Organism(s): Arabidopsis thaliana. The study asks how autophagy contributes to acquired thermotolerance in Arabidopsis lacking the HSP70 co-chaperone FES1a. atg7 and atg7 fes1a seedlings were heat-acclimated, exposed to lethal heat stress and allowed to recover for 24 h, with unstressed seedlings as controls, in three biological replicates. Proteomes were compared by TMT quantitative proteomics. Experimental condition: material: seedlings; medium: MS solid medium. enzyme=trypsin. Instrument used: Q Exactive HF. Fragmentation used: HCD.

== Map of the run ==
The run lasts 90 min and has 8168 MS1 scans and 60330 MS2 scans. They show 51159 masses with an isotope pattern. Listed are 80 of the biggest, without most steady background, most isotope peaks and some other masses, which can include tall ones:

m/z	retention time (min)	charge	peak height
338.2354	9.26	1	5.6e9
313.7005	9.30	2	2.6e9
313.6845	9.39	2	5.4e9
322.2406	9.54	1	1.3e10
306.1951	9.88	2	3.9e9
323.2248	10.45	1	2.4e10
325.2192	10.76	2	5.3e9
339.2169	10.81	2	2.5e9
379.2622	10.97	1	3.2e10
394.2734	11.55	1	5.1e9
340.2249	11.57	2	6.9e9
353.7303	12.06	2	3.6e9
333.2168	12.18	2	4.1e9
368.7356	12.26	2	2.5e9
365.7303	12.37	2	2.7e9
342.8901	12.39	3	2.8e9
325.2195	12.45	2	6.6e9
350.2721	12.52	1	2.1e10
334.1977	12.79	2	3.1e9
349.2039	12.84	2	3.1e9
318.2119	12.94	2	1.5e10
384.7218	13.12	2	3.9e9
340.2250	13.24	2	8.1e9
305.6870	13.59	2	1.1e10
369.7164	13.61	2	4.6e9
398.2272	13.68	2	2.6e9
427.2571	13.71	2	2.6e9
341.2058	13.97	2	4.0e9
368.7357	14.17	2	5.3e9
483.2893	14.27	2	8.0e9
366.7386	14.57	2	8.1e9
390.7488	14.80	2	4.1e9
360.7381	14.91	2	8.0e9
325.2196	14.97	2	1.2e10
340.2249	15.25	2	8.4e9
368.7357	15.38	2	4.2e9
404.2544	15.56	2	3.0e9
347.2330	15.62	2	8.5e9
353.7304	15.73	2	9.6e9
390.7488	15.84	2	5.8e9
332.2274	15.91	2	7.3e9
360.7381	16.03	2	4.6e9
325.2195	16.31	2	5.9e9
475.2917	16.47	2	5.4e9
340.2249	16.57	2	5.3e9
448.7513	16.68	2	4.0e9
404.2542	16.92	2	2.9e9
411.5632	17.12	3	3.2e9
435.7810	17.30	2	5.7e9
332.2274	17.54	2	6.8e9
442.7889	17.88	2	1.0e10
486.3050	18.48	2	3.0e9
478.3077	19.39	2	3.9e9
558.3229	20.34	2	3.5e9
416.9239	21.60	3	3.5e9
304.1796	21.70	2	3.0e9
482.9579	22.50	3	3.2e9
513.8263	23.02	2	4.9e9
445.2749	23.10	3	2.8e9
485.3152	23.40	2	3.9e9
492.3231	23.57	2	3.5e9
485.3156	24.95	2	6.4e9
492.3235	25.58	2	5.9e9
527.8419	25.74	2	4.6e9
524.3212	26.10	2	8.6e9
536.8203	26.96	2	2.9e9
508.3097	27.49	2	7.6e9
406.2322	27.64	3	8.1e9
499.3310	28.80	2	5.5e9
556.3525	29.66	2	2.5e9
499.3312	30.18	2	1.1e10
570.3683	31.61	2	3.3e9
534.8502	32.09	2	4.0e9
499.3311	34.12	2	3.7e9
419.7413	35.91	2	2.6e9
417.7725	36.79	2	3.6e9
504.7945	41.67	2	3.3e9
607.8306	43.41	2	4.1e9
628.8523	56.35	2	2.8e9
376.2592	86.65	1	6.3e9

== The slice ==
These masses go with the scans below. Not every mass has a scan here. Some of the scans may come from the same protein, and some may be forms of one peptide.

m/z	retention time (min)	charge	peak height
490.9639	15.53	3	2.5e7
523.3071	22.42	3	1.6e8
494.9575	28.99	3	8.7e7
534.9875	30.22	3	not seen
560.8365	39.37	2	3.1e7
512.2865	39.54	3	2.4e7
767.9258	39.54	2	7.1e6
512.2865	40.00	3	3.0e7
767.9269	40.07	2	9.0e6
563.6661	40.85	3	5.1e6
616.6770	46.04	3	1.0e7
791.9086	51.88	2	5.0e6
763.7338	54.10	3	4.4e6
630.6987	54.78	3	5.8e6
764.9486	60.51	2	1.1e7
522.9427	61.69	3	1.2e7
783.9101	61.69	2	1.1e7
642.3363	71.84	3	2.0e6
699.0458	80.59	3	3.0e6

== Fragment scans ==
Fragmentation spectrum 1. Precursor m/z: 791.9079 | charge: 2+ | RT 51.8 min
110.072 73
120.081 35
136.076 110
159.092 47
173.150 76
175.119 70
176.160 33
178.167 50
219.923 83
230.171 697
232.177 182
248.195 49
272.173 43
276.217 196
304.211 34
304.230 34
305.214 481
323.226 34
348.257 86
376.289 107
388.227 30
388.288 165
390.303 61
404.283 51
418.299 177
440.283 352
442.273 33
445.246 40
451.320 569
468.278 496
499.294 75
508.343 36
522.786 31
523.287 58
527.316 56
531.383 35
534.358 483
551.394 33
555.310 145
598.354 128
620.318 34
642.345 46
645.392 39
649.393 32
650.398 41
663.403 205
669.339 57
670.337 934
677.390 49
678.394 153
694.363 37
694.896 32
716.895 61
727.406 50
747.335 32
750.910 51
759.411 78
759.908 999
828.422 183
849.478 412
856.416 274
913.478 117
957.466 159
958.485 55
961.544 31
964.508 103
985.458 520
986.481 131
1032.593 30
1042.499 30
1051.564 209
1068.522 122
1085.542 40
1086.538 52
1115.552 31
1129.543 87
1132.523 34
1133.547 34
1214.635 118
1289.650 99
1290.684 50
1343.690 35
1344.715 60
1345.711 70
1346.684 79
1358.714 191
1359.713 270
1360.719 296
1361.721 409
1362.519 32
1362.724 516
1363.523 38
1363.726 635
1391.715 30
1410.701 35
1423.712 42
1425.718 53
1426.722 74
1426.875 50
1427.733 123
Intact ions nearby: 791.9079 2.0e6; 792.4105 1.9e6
Fragment ions: 451.320 (y1 +K(tmtpro)) | 598.354 (y2 +M(ox)) | 913.478 (y4 +WE) | 468.278 (b1 +(tmtpro)-Y) | 555.310 (b2 +S) | 670.337 (b3 +D) | 856.416 (b4 +W) | 985.458 (b5 +E) | 534.358 (y2-CH4SO) | 663.403 (y3-CH4SO) | 849.478 (y4-CH4SO) | 964.508 (y5-CH4SO) | 440.283 (a1) | 527.316 (a2) | 642.345 (a3) | 828.422 (a4) | 957.466 (a5) | 759.908 (precursor-CH4SO^2+) | 136.076 (Y immonium) | 159.092 (W immonium) | 305.214 (tag ion)
Leading candidate: (tmtpro)-YSDWEM(ox)K(tmtpro) 0.99
From: Proline--tRNA ligase, cytoplasmic (At3g62120, Q9M1R2)

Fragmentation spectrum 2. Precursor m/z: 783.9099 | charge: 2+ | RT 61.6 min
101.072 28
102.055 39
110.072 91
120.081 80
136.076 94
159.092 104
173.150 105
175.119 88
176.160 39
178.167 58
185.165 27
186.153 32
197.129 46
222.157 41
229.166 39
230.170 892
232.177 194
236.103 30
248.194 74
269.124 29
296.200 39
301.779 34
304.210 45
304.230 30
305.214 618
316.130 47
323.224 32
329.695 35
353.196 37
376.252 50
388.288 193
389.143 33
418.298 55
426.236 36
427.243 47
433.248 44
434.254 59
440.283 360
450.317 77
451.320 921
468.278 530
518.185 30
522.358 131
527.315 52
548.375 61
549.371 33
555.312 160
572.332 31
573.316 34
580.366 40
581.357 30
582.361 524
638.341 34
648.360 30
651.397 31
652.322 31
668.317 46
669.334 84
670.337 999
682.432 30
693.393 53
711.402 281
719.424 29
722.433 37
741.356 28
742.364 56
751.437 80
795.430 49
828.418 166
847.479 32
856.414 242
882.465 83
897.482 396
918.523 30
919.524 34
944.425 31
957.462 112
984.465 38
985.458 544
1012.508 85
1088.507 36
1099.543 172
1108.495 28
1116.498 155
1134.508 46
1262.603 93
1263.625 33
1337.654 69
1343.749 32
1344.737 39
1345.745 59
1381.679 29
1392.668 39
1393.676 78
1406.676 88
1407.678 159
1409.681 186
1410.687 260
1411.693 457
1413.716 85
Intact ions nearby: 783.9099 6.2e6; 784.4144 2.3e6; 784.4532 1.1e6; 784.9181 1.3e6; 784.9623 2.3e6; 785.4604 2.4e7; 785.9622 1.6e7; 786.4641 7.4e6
Against scan 1, this peptide measures about 16.00 Da lighter. Recurring here: that scan's b1, b2, b3, b4, b5 and y1. Shifted by that mass: that scan's y2 to 582.361, y4 to 897.482.
Fragment ions: 451.320 (y1 +K(tmtpro)) | 582.361 (y2 +M) | 711.402 (y3 +E) | 897.482 (y4 +W) | 1012.508 (y5 +D) | 1099.543 (y6 +S) | 468.278 (b1 +(tmtpro)-Y) | 555.312 (b2 +S) | 670.337 (b3 +D) | 856.414 (b4 +W) | 985.458 (b5 +E) | 1116.498 (b6 +M) | 693.393 (y3-H2O) | 652.322 (b3-H2O) | 440.283 (a1) | 527.315 (a2) | 828.418 (a4) | 957.462 (a5) | 1088.507 (a6) | 316.130 (int. WE) | 389.143 (int. SDW) | 518.185 (int. SDWE) | 102.055 (E immonium) | 136.076 (Y immonium) | 159.092 (W immonium) | 305.214 (tag ion)
Leading candidate: (tmtpro)-YSDWEMK(tmtpro) 0.99
From: Proline--tRNA ligase, cytoplasmic (At3g62120, Q9M1R2)

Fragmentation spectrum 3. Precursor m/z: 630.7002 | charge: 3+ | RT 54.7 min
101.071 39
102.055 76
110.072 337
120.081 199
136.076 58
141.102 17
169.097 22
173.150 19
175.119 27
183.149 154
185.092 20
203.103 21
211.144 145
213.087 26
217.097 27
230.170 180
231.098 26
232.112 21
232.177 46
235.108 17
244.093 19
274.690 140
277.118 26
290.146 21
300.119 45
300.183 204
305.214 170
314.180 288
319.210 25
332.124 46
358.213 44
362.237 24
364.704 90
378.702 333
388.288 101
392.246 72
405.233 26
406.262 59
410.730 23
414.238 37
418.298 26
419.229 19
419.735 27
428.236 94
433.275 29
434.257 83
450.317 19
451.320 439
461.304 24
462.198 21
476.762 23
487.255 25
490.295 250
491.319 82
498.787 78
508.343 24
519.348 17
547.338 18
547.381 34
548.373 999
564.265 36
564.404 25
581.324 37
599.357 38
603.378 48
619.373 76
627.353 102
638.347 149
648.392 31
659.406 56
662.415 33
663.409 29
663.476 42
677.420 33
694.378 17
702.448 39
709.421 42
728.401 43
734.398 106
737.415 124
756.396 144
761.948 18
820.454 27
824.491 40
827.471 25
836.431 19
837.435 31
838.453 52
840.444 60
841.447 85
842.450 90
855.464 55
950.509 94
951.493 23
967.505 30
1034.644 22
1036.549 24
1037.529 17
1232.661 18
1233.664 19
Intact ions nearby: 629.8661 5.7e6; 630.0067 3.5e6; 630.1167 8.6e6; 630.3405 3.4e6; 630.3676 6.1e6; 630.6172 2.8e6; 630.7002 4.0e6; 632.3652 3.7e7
Fragment ions: 451.320 (y1 +K(tmtpro)) | 548.373 (y2 +P) | 274.690 (y2^2+) | 677.420 (y3 +E) | 824.491 (y4 +F) | 362.237 (b1 +(tmtpro)-G) | 433.275 (b2 +A) | 490.295 (b3 +G) | 627.353 (b4 +H) | 314.180 (b4^2+) | 756.396 (b5 +E) | 378.702 (b5^2+) | 855.464 (b6 +V) | 428.236 (b6^2+) | 476.762 (b7^2+ +P) | 659.406 (y3-H2O) | 419.229 (b6-H2O^2+) | 599.357 (a4) | 728.401 (a5) | 827.471 (a6) | 183.149 (int. PL-CO) | 211.144 (int. PL) | 277.118 (int. FE) | 358.213 (int. PLF) | 487.255 (int. PLFE) | 102.055 (E immonium) | 110.072 (H immonium) | 120.081 (F immonium) | 305.214 (tag ion) | 419.735 (b6-H2O^2+ iso1)
Leading candidate: (tmtpro)-GAGHEVPLFEPK(tmtpro) picked at isotope +1 0.99
From: Serine carboxypeptidase 24 (SCPL24, Q9M099)

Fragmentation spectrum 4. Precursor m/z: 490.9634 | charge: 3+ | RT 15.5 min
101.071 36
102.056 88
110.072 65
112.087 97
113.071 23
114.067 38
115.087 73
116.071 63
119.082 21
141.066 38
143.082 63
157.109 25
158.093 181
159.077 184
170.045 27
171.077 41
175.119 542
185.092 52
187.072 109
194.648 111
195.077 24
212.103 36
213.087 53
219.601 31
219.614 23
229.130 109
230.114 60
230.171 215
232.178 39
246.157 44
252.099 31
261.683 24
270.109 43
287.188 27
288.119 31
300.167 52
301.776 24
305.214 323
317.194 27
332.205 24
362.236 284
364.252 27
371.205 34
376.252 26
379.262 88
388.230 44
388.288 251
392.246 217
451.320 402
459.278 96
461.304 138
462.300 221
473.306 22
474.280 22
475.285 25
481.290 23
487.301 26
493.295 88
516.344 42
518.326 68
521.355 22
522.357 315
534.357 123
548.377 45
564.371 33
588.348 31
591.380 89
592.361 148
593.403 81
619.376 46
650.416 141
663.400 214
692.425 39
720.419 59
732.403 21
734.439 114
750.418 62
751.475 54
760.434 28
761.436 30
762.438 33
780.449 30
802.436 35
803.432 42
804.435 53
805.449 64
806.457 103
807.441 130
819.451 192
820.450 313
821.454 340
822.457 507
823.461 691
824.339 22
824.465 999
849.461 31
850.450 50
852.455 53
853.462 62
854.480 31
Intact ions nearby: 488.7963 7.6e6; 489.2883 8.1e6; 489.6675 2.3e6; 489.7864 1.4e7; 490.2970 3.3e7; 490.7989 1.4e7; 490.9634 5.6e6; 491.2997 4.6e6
Fragment ions: 451.320 (y1 +K(tmtpro)) | 522.357 (y2 +A) | 261.683 (y2^2+) | 593.403 (y3 +A) | 650.416 (y4 +G) | 751.475 (y5 +T) | 534.357 (b2 +TK(tmtpro)) | 591.380 (b3 +G) | 720.419 (b4 +E) | 317.194 (y4-NH3^2+) | 734.439 (y5-NH3) | 516.344 (b2-H2O) | 287.188 (b3-H2O^2+) | 804.435 (b5-NH3) | 692.425 (a4) | 102.056 (E immonium) | 305.214 (tag ion)
Leading candidate: TK(tmtpro)GETGAAK(tmtpro) 0.99
From: Proline--tRNA ligase, cytoplasmic (At3g62120, Q9M1R2)

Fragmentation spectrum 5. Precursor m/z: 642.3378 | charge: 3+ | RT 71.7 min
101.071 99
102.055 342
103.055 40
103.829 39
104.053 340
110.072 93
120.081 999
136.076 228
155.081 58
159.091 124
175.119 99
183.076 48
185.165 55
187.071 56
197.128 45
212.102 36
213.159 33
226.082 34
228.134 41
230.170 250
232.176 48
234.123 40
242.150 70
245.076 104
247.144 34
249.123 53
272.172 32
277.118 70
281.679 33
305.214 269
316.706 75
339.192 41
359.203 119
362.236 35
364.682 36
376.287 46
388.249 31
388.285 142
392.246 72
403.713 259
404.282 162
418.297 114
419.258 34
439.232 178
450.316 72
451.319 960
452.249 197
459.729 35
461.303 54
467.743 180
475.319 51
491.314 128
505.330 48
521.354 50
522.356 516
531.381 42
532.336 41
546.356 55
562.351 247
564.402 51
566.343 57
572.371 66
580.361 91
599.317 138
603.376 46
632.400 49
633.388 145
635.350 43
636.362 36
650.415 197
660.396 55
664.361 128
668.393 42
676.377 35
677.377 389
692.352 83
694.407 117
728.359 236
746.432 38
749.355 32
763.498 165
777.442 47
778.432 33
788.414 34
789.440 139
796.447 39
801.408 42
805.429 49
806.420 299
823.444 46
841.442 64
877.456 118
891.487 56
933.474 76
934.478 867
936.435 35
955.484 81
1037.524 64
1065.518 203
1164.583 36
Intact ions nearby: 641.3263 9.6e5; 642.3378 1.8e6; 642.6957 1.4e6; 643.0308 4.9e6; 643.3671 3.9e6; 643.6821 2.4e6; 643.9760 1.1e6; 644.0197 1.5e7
Fragment ions: 451.319 (y1 +K(tmtpro)) | 580.361 (y2 +E) | 694.407 (y3 +N) | 823.444 (y4 +E) | 452.249 (b1 +(tmtpro)-M(ox)) | 599.317 (b2 +F) | 728.359 (b3 +E) | 841.442 (b4 +I) | 955.484 (b5 +N) | 562.351 (y2-H2O) | 281.679 (y2-H2O^2+) | 677.377 (y3-NH3) | 339.192 (y3-NH3^2+) | 805.429 (y4-H2O) | 806.420 (y4-NH3) | 403.713 (y4-NH3^2+) | 664.361 (b3-CH4SO) | 777.442 (b4-CH4SO) | 891.487 (b5-CH4SO) | 102.055 (E immonium) | 104.053 (M immonium) | 120.081 (F immonium) | 305.214 (tag ion)
Leading candidate: (tmtpro)-M(ox)FEINFENEK(tmtpro) 0.99
From: Proline--tRNA ligase, cytoplasmic (At3g62120, Q9M1R2)
Another precursor seems to contribute: (tmtpro)-SVADEAGMVLQAK(tmtpro), 3+, precursor 643.03. Ions: 491.314 (b2) | 522.356 (y2) | 650.415 (y3) | 763.498 (y4) | 877.456 (b6) | 934.478 (b7) | 1065.518 (b8) | 1164.583 (b9)

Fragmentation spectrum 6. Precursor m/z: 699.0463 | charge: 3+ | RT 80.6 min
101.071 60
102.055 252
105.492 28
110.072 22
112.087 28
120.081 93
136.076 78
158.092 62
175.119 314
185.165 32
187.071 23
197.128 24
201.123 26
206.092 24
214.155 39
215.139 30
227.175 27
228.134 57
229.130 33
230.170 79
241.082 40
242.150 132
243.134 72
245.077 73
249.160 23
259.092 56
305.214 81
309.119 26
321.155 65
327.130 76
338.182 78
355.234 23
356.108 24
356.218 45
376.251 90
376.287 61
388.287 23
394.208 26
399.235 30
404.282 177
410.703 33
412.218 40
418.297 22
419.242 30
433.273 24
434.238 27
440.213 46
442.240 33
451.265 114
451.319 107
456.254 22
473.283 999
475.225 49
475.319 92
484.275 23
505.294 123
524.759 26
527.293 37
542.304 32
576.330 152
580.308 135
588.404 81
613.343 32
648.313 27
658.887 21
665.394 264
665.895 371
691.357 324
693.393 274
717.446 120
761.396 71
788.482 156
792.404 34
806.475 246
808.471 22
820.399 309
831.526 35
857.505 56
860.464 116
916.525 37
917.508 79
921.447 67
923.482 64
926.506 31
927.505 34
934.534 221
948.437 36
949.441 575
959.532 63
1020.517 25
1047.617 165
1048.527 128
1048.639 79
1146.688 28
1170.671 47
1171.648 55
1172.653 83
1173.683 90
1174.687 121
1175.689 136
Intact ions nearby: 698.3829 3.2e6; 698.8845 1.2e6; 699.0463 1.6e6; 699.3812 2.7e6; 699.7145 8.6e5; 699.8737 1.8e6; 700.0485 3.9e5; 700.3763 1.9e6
Fragment ions: 175.119 (y1 +R) | 338.182 (y2 +Y) | 451.265 (y3 +L) | 580.308 (y4 +E) | 693.393 (y5 +L) | 806.475 (y6 +I) | 934.534 (y7 +Q) | 1047.617 (y8 +L) | 1146.688 (y9 +V) | 376.251 (b1 +(tmtpro)-A) | 505.294 (b2 +E) | 576.330 (b3 +A) | 691.357 (b4 +D) | 820.399 (b5 +E) | 949.441 (b6 +E) | 158.092 (y1-NH3) | 321.155 (y2-NH3) | 434.238 (y3-NH3) | 916.525 (y7-H2O) | 917.508 (y7-NH3) | 792.404 (a5) | 921.447 (a6) | 187.071 (int. AD) | 214.155 (int. LQ-CO) | 215.139 (int. LE-CO) | 227.175 (int. IL) | 241.082 (int. EE-H2O) | 242.150 (int. LQ) | 243.134 (int. LE) | 245.077 (int. DE) | 259.092 (int. EE) | 355.234 (int. LQI) | 356.218 (int. ILE) | 484.275 (int. QILE) | 101.071 (Q immonium) | 102.055 (E immonium) | 112.087 (R-NH3 immonium) | 136.076 (Y immonium) | 305.214 (tag ion)
Leading candidate: (tmtpro)-AEADEEVLQILELYR 0.99
From: Proline--tRNA ligase, cytoplasmic (At3g62120, Q9M1R2)

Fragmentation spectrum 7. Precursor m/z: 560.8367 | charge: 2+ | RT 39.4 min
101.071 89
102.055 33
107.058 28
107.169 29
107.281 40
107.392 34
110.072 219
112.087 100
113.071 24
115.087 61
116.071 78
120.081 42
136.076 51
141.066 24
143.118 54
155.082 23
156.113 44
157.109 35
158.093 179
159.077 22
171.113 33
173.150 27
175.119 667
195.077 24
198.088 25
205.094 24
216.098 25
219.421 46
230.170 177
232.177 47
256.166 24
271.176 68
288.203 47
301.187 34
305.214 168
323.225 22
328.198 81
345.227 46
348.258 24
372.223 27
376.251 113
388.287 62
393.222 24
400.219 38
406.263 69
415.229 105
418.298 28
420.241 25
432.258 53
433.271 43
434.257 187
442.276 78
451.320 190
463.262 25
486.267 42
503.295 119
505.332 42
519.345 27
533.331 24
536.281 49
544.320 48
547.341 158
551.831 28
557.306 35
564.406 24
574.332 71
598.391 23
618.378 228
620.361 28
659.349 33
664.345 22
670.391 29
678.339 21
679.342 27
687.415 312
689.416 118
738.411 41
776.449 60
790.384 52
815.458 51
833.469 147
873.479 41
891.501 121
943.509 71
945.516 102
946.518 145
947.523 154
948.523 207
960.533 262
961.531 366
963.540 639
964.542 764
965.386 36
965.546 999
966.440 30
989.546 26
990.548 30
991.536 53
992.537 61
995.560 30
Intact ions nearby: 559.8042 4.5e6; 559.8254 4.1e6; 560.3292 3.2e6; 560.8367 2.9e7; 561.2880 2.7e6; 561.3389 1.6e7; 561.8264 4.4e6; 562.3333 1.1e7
Fragment ions: 175.119 (y1 +R) | 288.203 (y2 +L) | 345.227 (y3 +G) | 432.258 (y4 +S) | 503.295 (y5 +A) | 574.332 (y6 +A) | 687.415 (y7 +L) | 434.257 (b1 +(tmtpro)-E) | 547.341 (b2 +L) | 618.378 (b3 +A) | 689.416 (b4 +A) | 776.449 (b5 +S) | 833.469 (b6 +G) | 157.109 (y1-H2O) | 158.093 (y1-NH3) | 271.176 (y2-NH3) | 328.198 (y3-NH3) | 415.229 (y4-NH3) | 486.267 (y5-NH3) | 557.306 (y6-NH3) | 670.391 (y7-NH3) | 815.458 (b6-H2O) | 406.263 (a1) | 519.345 (a2) | 551.831 (precursor-H2O^2+) | 198.088 (int. ASG-H2O) | 216.098 (int. ASG) | 256.166 (int. LAA) | 102.055 (E immonium) | 112.087 (R-NH3 immonium) | 305.214 (tag ion)
Leading candidate: (tmtpro)-ELAASGLR 0.99
From: Serine carboxypeptidase 24 (SCPL24, Q9M099)

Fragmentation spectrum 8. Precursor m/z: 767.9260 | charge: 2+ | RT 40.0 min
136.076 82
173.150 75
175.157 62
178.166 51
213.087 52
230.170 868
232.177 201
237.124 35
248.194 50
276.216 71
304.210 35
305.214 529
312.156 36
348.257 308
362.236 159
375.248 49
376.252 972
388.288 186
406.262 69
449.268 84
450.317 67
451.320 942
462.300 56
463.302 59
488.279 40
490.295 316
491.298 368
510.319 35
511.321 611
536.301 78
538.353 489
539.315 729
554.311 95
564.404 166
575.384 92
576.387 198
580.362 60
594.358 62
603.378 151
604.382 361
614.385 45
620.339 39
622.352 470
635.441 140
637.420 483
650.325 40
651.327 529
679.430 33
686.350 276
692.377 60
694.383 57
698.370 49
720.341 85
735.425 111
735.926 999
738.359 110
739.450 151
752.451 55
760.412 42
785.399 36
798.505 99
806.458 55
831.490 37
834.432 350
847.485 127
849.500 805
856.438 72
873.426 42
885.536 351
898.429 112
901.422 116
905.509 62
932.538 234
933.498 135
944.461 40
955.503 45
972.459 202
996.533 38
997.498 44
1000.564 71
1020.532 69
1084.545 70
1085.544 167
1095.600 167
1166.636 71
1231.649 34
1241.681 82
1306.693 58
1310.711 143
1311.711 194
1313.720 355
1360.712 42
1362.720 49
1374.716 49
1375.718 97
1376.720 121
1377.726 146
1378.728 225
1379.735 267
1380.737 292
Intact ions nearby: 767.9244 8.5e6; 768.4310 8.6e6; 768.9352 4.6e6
Fragment ions: 451.320 (y1 +K(tmtpro)) | 538.353 (y2 +S) | 637.420 (y3 +V) | 752.451 (y4 +D) | 849.500 (y5 +P) | 996.533 (y6 +M(ox)) | 376.252 (b1 +(tmtpro)-A) | 539.315 (b2 +Y) | 686.350 (b3 +M(ox)) | 898.429 (b5 +PD) | 997.498 (b6 +V) | 735.425 (y4-NH3) | 831.490 (y5-H2O) | 932.538 (y6-CH4SO) | 1095.600 (y7-CH4SO) | 622.352 (b3-CH4SO) | 834.432 (b5-CH4SO) | 933.498 (b6-CH4SO) | 1020.532 (b7-CH4SO) | 348.257 (a1) | 511.321 (a2) | 735.926 (precursor-CH4SO^2+) | 312.156 (int. PDV) | 136.076 (Y immonium) | 305.214 (tag ion)
Leading candidate: (tmtpro)-AYM(ox)PDVSK(tmtpro) 0.99
From: Rubredoxin-like domain-containing protein (At5g51010, A0A178UGM8)

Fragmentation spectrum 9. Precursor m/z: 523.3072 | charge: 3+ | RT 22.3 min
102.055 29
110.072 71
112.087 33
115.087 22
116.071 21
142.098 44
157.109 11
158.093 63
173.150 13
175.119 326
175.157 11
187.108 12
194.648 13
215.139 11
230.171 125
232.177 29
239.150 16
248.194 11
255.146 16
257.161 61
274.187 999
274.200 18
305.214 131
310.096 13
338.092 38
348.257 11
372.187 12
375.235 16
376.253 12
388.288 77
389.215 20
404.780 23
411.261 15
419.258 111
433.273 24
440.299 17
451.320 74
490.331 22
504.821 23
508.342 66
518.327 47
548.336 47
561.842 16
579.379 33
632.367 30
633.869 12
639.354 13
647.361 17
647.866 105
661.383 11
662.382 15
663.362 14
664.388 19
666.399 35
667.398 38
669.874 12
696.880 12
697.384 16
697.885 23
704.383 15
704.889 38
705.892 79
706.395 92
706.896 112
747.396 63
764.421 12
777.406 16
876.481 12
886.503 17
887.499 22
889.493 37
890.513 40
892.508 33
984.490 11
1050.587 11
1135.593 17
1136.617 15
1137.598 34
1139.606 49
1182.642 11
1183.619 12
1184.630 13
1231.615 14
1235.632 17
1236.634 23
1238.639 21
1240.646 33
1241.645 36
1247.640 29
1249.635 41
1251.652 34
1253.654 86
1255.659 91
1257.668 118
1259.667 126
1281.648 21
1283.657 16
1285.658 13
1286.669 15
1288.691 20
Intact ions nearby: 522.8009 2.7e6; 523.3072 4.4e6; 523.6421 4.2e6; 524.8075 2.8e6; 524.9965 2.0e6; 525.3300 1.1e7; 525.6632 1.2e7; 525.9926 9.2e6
Fragment ions: 175.119 (y1 +R) | 274.187 (y2 +V) | 389.215 (y3 +D) | 411.261 (y4^2+ +K(tmtpro)) | 1050.587 (y6 +ND) | 419.258 (b1 +(tmtpro)-N) | 518.327 (b2 +V) | 632.367 (b3 +N) | 747.396 (b4 +D) | 647.866 (b6^2+ +K(tmtpro)D) | 157.109 (y1-H2O) | 158.093 (y1-NH3) | 257.161 (y2-NH3) | 372.187 (y3-NH3) | 639.354 (b6-NH3^2+) | 490.331 (a2) | 548.336 (int. DK(tmtpro)) | 662.382 (int. NDK(tmtpro)) | 663.362 (int. DK(tmtpro)D) | 777.406 (int. NDK(tmtpro)D) | 112.087 (R-NH3 immonium) | 305.214 (tag ion)
Leading candidate: (tmtpro)-NVNDK(tmtpro)DVR 0.99
From: Rubredoxin-like domain-containing protein (At5g51010, A0A178UGM8)

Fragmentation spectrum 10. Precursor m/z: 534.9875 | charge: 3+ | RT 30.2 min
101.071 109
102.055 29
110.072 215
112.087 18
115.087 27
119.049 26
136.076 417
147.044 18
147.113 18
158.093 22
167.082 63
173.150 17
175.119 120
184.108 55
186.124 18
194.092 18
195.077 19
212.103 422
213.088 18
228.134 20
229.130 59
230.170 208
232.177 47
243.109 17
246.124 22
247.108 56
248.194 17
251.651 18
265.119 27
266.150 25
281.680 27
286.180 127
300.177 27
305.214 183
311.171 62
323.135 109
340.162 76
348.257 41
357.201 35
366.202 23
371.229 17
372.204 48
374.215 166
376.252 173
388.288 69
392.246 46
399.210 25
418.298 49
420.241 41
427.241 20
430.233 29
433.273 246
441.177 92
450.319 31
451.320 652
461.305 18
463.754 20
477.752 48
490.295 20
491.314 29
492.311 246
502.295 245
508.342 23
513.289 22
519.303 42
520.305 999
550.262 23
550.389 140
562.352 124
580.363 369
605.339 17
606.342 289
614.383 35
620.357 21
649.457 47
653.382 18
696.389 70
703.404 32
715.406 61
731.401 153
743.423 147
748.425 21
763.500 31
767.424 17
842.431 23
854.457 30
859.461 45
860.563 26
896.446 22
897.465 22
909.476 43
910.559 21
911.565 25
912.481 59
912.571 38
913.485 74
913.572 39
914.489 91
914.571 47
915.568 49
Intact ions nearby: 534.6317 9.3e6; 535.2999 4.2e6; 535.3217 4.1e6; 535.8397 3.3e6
Fragment ions: 451.320 (y1 +K(tmtpro)) | 550.389 (y2 +V) | 649.457 (y3 +V) | 763.500 (y4 +N) | 392.246 (b1 +(tmtpro)-S) | 491.314 (b2 +V) | 606.342 (b3 +D) | 372.204 (b4^2+ +H) | 477.752 (b6^2+ +PN) | 110.072 (H immonium) | 305.214 (tag ion)
Leading candidate: (tmtpro)-SVDHPNVVK(tmtpro) 0.99
From: Mitogen-activated protein kinase kinase 5 (MKK5, Q8RXG3)

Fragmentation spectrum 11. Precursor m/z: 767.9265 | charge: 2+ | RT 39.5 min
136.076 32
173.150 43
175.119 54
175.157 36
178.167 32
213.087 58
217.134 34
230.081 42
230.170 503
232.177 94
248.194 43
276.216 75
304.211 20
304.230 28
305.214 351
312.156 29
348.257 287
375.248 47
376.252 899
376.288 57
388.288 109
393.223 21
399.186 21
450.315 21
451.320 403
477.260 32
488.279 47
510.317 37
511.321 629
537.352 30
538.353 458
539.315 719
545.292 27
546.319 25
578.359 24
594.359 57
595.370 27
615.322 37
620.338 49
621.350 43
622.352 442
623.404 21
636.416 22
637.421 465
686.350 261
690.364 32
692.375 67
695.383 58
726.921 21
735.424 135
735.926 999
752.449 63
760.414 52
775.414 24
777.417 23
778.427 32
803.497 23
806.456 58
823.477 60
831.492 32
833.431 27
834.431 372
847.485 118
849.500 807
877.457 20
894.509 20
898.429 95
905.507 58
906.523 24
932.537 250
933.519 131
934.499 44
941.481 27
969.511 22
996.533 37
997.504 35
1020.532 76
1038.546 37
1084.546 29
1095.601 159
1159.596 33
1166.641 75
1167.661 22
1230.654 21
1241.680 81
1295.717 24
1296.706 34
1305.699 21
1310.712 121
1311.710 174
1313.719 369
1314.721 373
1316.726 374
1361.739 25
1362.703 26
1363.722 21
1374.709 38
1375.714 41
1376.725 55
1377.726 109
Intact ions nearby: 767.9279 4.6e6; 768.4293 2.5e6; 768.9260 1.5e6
The same precursor as scan 8. Shared peaks include scan 8's b5, b6, y1, y2, y3, y4, y5 and y6.
Fragment ions: 451.320 (y1 +K(tmtpro)) | 538.353 (y2 +S) | 637.421 (y3 +V) | 752.449 (y4 +D) | 849.500 (y5 +P) | 996.533 (y6 +M(ox)) | 1159.596 (y7 +Y) | 376.252 (b1 +(tmtpro)-A) | 539.315 (b2 +Y) | 686.350 (b3 +M(ox)) | 898.429 (b5 +PD) | 997.504 (b6 +V) | 735.424 (y4-NH3) | 831.492 (y5-H2O) | 932.537 (y6-CH4SO) | 1095.601 (y7-CH4SO) | 622.352 (b3-CH4SO) | 834.431 (b5-CH4SO) | 1020.532 (b7-CH4SO) | 348.257 (a1) | 511.321 (a2) | 735.926 (precursor-CH4SO^2+) | 213.087 (int. PD) | 312.156 (int. PDV) | 399.186 (int. PDVS) | 136.076 (Y immonium) | 305.214 (tag ion)
Leading candidate: (tmtpro)-AYM(ox)PDVSK(tmtpro) 0.99
From: Rubredoxin-like domain-containing protein (At5g51010, A0A178UGM8)

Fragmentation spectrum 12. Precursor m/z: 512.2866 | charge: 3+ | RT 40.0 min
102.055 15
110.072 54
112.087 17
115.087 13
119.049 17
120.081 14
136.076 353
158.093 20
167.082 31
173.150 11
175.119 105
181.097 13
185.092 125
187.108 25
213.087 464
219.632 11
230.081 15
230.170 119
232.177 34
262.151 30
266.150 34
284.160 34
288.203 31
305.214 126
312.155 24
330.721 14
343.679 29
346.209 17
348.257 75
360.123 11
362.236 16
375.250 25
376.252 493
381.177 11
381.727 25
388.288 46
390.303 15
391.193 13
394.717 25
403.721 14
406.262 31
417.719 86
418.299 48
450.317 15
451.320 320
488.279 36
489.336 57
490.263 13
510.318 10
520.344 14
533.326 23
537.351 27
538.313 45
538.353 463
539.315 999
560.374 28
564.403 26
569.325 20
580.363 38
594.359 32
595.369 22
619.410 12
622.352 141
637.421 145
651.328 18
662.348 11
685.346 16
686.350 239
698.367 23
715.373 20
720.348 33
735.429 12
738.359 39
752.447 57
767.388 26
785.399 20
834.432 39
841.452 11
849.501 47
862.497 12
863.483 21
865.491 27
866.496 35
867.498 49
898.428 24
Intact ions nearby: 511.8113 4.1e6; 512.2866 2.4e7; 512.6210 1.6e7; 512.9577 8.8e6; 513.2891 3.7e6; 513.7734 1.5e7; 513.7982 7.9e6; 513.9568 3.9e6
The same neutral mass as scan 11, at another charge and at about the same time. Shared peaks include scan 11's b2, b3, b5, y1, y2, y3, y4 and y5.
Fragment ions: 451.320 (y1 +K(tmtpro)) | 538.353 (y2 +S) | 637.421 (y3 +V) | 752.447 (y4 +D) | 849.501 (y5 +P) | 376.252 (b1 +(tmtpro)-A) | 539.315 (b2 +Y) | 686.350 (b3 +M(ox)) | 898.428 (b5 +PD) | 520.344 (y2-H2O) | 619.410 (y3-H2O) | 490.263 (y6-NH3^2+) | 622.352 (b3-CH4SO) | 834.432 (b5-CH4SO) | 348.257 (a1) | 185.092 (int. PD-CO) | 187.108 (int. VS) | 213.087 (int. PD) | 312.155 (int. PDV) | 360.123 (int. M(ox)PD) | 136.076 (Y immonium) | 305.214 (tag ion)
Leading candidate: (tmtpro)-AYM(ox)PDVSK(tmtpro) 0.99
From: Rubredoxin-like domain-containing protein (At5g51010, A0A178UGM8)

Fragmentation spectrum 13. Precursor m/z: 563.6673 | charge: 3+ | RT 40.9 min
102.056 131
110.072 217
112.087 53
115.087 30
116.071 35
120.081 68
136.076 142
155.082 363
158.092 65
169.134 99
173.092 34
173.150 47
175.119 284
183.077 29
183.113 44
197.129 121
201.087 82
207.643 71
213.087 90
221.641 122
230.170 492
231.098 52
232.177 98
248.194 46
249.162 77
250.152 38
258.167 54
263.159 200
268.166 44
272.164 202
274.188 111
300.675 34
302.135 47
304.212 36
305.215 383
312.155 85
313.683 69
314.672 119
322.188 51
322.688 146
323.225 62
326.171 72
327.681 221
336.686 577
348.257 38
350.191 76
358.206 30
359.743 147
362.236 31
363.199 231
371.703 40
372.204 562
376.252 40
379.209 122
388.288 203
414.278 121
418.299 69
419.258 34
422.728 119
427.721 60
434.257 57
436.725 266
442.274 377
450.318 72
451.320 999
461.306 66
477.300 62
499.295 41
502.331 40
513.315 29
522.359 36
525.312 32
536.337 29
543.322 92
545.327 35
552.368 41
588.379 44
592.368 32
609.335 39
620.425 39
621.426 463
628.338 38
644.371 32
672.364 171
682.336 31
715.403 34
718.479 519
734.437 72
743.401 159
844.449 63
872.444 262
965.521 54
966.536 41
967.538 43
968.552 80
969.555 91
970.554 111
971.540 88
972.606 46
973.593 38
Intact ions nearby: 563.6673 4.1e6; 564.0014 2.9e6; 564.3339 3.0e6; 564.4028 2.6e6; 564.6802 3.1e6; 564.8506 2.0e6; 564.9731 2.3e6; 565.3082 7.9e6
Fragment ions: 451.320 (y1 +K(tmtpro)) | 621.426 (y3 +GL) | 718.479 (y4 +P) | 359.743 (y4^2+) | 442.274 (b1 +(tmtpro)-H) | 221.641 (b1^2+) | 543.322 (b2 +T) | 272.164 (b2^2+) | 672.364 (b3 +E) | 336.686 (b3^2+) | 743.401 (b4 +A) | 372.204 (b4^2+) | 872.444 (b5 +E) | 436.725 (b5^2+) | 525.312 (b2-H2O) | 263.159 (b2-H2O^2+) | 327.681 (b3-H2O^2+) | 363.199 (b4-H2O^2+) | 427.721 (b5-H2O^2+) | 414.278 (a1) | 644.371 (a3) | 715.403 (a4) | 844.449 (a5) | 155.082 (int. PG) | 169.134 (int. VP-CO) | 173.092 (int. EA-CO) | 183.077 (int. EA-H2O) | 197.129 (int. VP) | 201.087 (int. EA) | 213.087 (int. TE-H2O) | 231.098 (int. TE) | 268.166 (int. PGL) | 302.135 (int. TEA) | 326.171 (int. EVP) | 102.056 (E immonium) | 110.072 (H immonium) | 305.215 (tag ion)
Leading candidate: (tmtpro)-HTEAEVPGLK(tmtpro) 0.99
From: Amine oxidase [copper-containing] alpha 2, peroxisomal (CuAOalpha2, F4IAX0)

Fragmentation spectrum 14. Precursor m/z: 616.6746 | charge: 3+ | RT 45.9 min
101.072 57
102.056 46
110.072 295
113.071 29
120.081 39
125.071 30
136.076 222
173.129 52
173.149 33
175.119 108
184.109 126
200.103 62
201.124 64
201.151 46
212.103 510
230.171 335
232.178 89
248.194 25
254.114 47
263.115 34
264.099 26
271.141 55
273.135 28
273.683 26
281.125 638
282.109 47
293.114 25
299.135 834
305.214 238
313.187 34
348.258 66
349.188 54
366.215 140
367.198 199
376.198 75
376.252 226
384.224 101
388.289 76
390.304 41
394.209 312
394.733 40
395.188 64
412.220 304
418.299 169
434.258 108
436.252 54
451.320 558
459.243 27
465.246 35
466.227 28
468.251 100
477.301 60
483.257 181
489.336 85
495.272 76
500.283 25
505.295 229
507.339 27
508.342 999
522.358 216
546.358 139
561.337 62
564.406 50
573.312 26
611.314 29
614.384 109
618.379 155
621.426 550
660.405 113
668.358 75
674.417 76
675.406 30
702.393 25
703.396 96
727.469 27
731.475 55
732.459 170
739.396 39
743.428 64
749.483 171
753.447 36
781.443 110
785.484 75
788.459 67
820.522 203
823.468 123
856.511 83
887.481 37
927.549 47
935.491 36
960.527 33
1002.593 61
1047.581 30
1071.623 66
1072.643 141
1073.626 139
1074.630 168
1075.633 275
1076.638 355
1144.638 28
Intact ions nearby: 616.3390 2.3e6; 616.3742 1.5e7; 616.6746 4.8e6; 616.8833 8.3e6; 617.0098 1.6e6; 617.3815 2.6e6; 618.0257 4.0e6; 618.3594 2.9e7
Fragment ions: 451.320 (y1 +K(tmtpro)) | 522.358 (y2 +A) | 621.426 (y3 +V) | 418.299 (b1 +(tmtpro)-I) | 546.358 (b2 +Q) | 674.417 (b3 +Q) | 788.459 (b4 +N) | 935.491 (b5 +M(ox)) | 732.459 (y4-H2O) | 390.304 (a1) | 101.072 (Q immonium) | 102.056 (E immonium) | 136.076 (Y immonium) | 305.214 (tag ion)
Leading candidate: (tmtpro)-IQQNM(ox)YEVAK(tmtpro) 0.90
From: Proline--tRNA ligase, cytoplasmic (At3g62120, Q9M1R2)

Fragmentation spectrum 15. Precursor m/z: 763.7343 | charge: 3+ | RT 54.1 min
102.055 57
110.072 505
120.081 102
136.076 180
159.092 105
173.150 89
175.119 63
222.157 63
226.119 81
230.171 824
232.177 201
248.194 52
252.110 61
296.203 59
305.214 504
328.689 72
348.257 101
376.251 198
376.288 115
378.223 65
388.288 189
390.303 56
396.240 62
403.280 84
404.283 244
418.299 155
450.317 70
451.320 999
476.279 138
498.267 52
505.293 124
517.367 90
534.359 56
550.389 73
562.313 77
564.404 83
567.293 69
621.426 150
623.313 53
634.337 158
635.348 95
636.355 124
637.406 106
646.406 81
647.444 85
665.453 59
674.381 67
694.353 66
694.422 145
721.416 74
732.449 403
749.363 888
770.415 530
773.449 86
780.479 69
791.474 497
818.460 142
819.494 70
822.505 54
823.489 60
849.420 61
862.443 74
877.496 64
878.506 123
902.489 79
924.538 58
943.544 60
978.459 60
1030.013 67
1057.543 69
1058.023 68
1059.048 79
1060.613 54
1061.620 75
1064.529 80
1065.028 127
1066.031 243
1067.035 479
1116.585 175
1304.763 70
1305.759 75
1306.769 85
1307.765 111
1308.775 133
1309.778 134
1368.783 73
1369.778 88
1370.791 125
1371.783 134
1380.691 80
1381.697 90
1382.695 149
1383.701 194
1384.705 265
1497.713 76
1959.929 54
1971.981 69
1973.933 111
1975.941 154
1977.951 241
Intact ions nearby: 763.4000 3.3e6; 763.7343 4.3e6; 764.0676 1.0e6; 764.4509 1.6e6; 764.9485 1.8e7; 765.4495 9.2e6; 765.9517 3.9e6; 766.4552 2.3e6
Fragment ions: 451.320 (y1 +K(tmtpro)) | 694.422 (y3 +GW) | 791.474 (y4 +P) | 396.240 (y4^2+) | 878.506 (y5 +S) | 770.415 (y10^2+) | 376.251 (b1 +(tmtpro)-A) | 505.293 (b2 +E) | 634.337 (b3 +E) | 749.363 (b4 +D) | 862.443 (b5 +L) | 567.293 (b7^2+ +RD) | 1497.713 (b10 +NYS) | 348.257 (a1) | 102.055 (E immonium) | 136.076 (Y immonium) | 159.092 (W immonium) | 305.214 (tag ion)
Leading candidate: (tmtpro)-AEEDLRDNYSPGWK(tmtpro) picked at isotope +1 0.99
From: Proline--tRNA ligase, cytoplasmic (At3g62120, Q9M1R2)

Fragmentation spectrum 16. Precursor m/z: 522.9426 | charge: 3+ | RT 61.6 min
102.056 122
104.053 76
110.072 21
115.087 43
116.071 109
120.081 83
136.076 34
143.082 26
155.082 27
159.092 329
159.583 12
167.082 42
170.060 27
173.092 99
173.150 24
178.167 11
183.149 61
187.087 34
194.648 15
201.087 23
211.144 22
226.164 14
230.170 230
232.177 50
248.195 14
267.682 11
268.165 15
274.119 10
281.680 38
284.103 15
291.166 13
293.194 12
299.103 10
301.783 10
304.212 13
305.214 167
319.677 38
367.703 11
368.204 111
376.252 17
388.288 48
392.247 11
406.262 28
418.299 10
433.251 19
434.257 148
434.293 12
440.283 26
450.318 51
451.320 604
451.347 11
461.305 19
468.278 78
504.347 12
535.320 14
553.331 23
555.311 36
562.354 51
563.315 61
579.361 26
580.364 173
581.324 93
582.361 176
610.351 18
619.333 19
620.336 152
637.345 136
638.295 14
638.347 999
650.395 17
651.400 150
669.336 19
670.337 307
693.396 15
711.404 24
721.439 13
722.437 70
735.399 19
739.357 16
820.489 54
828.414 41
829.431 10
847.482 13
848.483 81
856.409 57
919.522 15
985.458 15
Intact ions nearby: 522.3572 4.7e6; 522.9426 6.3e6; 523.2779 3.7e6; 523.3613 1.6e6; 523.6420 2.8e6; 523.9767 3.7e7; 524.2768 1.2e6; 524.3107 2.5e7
Same neutral mass as scan 2, in a different charge state and at about the same time. Recurring here: that scan's b1, b2, b3, b4, b5, y1, y2 and y3.
Fragment ions: 451.320 (y1 +K(tmtpro)) | 226.164 (y1^2+) | 582.361 (y2 +M) | 711.404 (y3 +E) | 468.278 (b1 +(tmtpro)-Y) | 555.311 (b2 +S) | 670.337 (b3 +D) | 856.409 (b4 +W) | 985.458 (b5 +E) | 434.293 (y1-NH3) | 693.396 (y3-H2O) | 440.283 (a1) | 102.056 (E immonium) | 104.053 (M immonium) | 136.076 (Y immonium) | 159.092 (W immonium) | 305.214 (tag ion)
Leading candidate: (tmtpro)-YSDWEMK(tmtpro) 0.95
From: Proline--tRNA ligase, cytoplasmic (At3g62120, Q9M1R2)

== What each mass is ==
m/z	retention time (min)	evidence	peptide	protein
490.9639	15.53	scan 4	TK(tmtpro)GETGAAK(tmtpro)	At3g62120
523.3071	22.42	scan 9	(tmtpro)-NVNDK(tmtpro)DVR	Rubredoxin-like domain-containing protein (A0A178UGM8)
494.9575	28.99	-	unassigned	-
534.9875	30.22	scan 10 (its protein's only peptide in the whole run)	(tmtpro)-SVDHPNVVK(tmtpro)	MKK5 (rests on one peptide)
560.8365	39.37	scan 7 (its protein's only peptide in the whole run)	(tmtpro)-ELAASGLR	SCPL24 (rests on one peptide)
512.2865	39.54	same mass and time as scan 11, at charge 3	(tmtpro)-AYM(ox)PDVSK(tmtpro)	Rubredoxin-like domain-containing protein (A0A178UGM8)
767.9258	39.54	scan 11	(tmtpro)-AYM(ox)PDVSK(tmtpro)	Rubredoxin-like domain-containing protein (A0A178UGM8)
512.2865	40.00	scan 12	(tmtpro)-AYM(ox)PDVSK(tmtpro)	Rubredoxin-like domain-containing protein (A0A178UGM8)
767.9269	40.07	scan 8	(tmtpro)-AYM(ox)PDVSK(tmtpro)	Rubredoxin-like domain-containing protein (A0A178UGM8)
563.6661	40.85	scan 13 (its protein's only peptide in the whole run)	(tmtpro)-HTEAEVPGLK(tmtpro)	CuAOalpha2 (rests on one peptide)
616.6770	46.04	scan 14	(tmtpro)-IQQNM(ox)YEVAK(tmtpro)	At3g62120
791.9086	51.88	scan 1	(tmtpro)-YSDWEM(ox)K(tmtpro)	At3g62120
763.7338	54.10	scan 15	(tmtpro)-AEEDLRDNYSPGWK(tmtpro) picked at isotope +1	At3g62120
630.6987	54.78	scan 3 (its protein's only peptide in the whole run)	(tmtpro)-GAGHEVPLFEPK(tmtpro) picked at isotope +1	SCPL24 (rests on one peptide)
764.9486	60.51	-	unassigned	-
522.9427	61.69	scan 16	(tmtpro)-YSDWEMK(tmtpro)	At3g62120
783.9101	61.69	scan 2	(tmtpro)-YSDWEMK(tmtpro)	At3g62120
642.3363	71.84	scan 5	(tmtpro)-M(ox)FEINFENEK(tmtpro)	At3g62120
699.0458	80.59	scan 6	(tmtpro)-AEADEEVLQILELYR	At3g62120

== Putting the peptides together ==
- Scans 1, 2, 4, 5, 6, 14, 15 and 16: 6 peptides of Proline--tRNA ligase, cytoplasmic (At3g62120, Q9M1R2). These scans cover residues 213-227, 284-293, 368-388, 435-444 and 488-496 of its 530 residues.
- Scans 3 and 7: 2 peptides of Serine carboxypeptidase 24 (SCPL24, Q9M099). These scans cover residues 370-377 and 435-446 of its 465 residues.
- Scans 8, 9, 11 and 12: 2 peptides of Rubredoxin-like domain-containing protein (At5g51010, A0A178UGM8). These scans cover residues 100-115 of its 154 residues.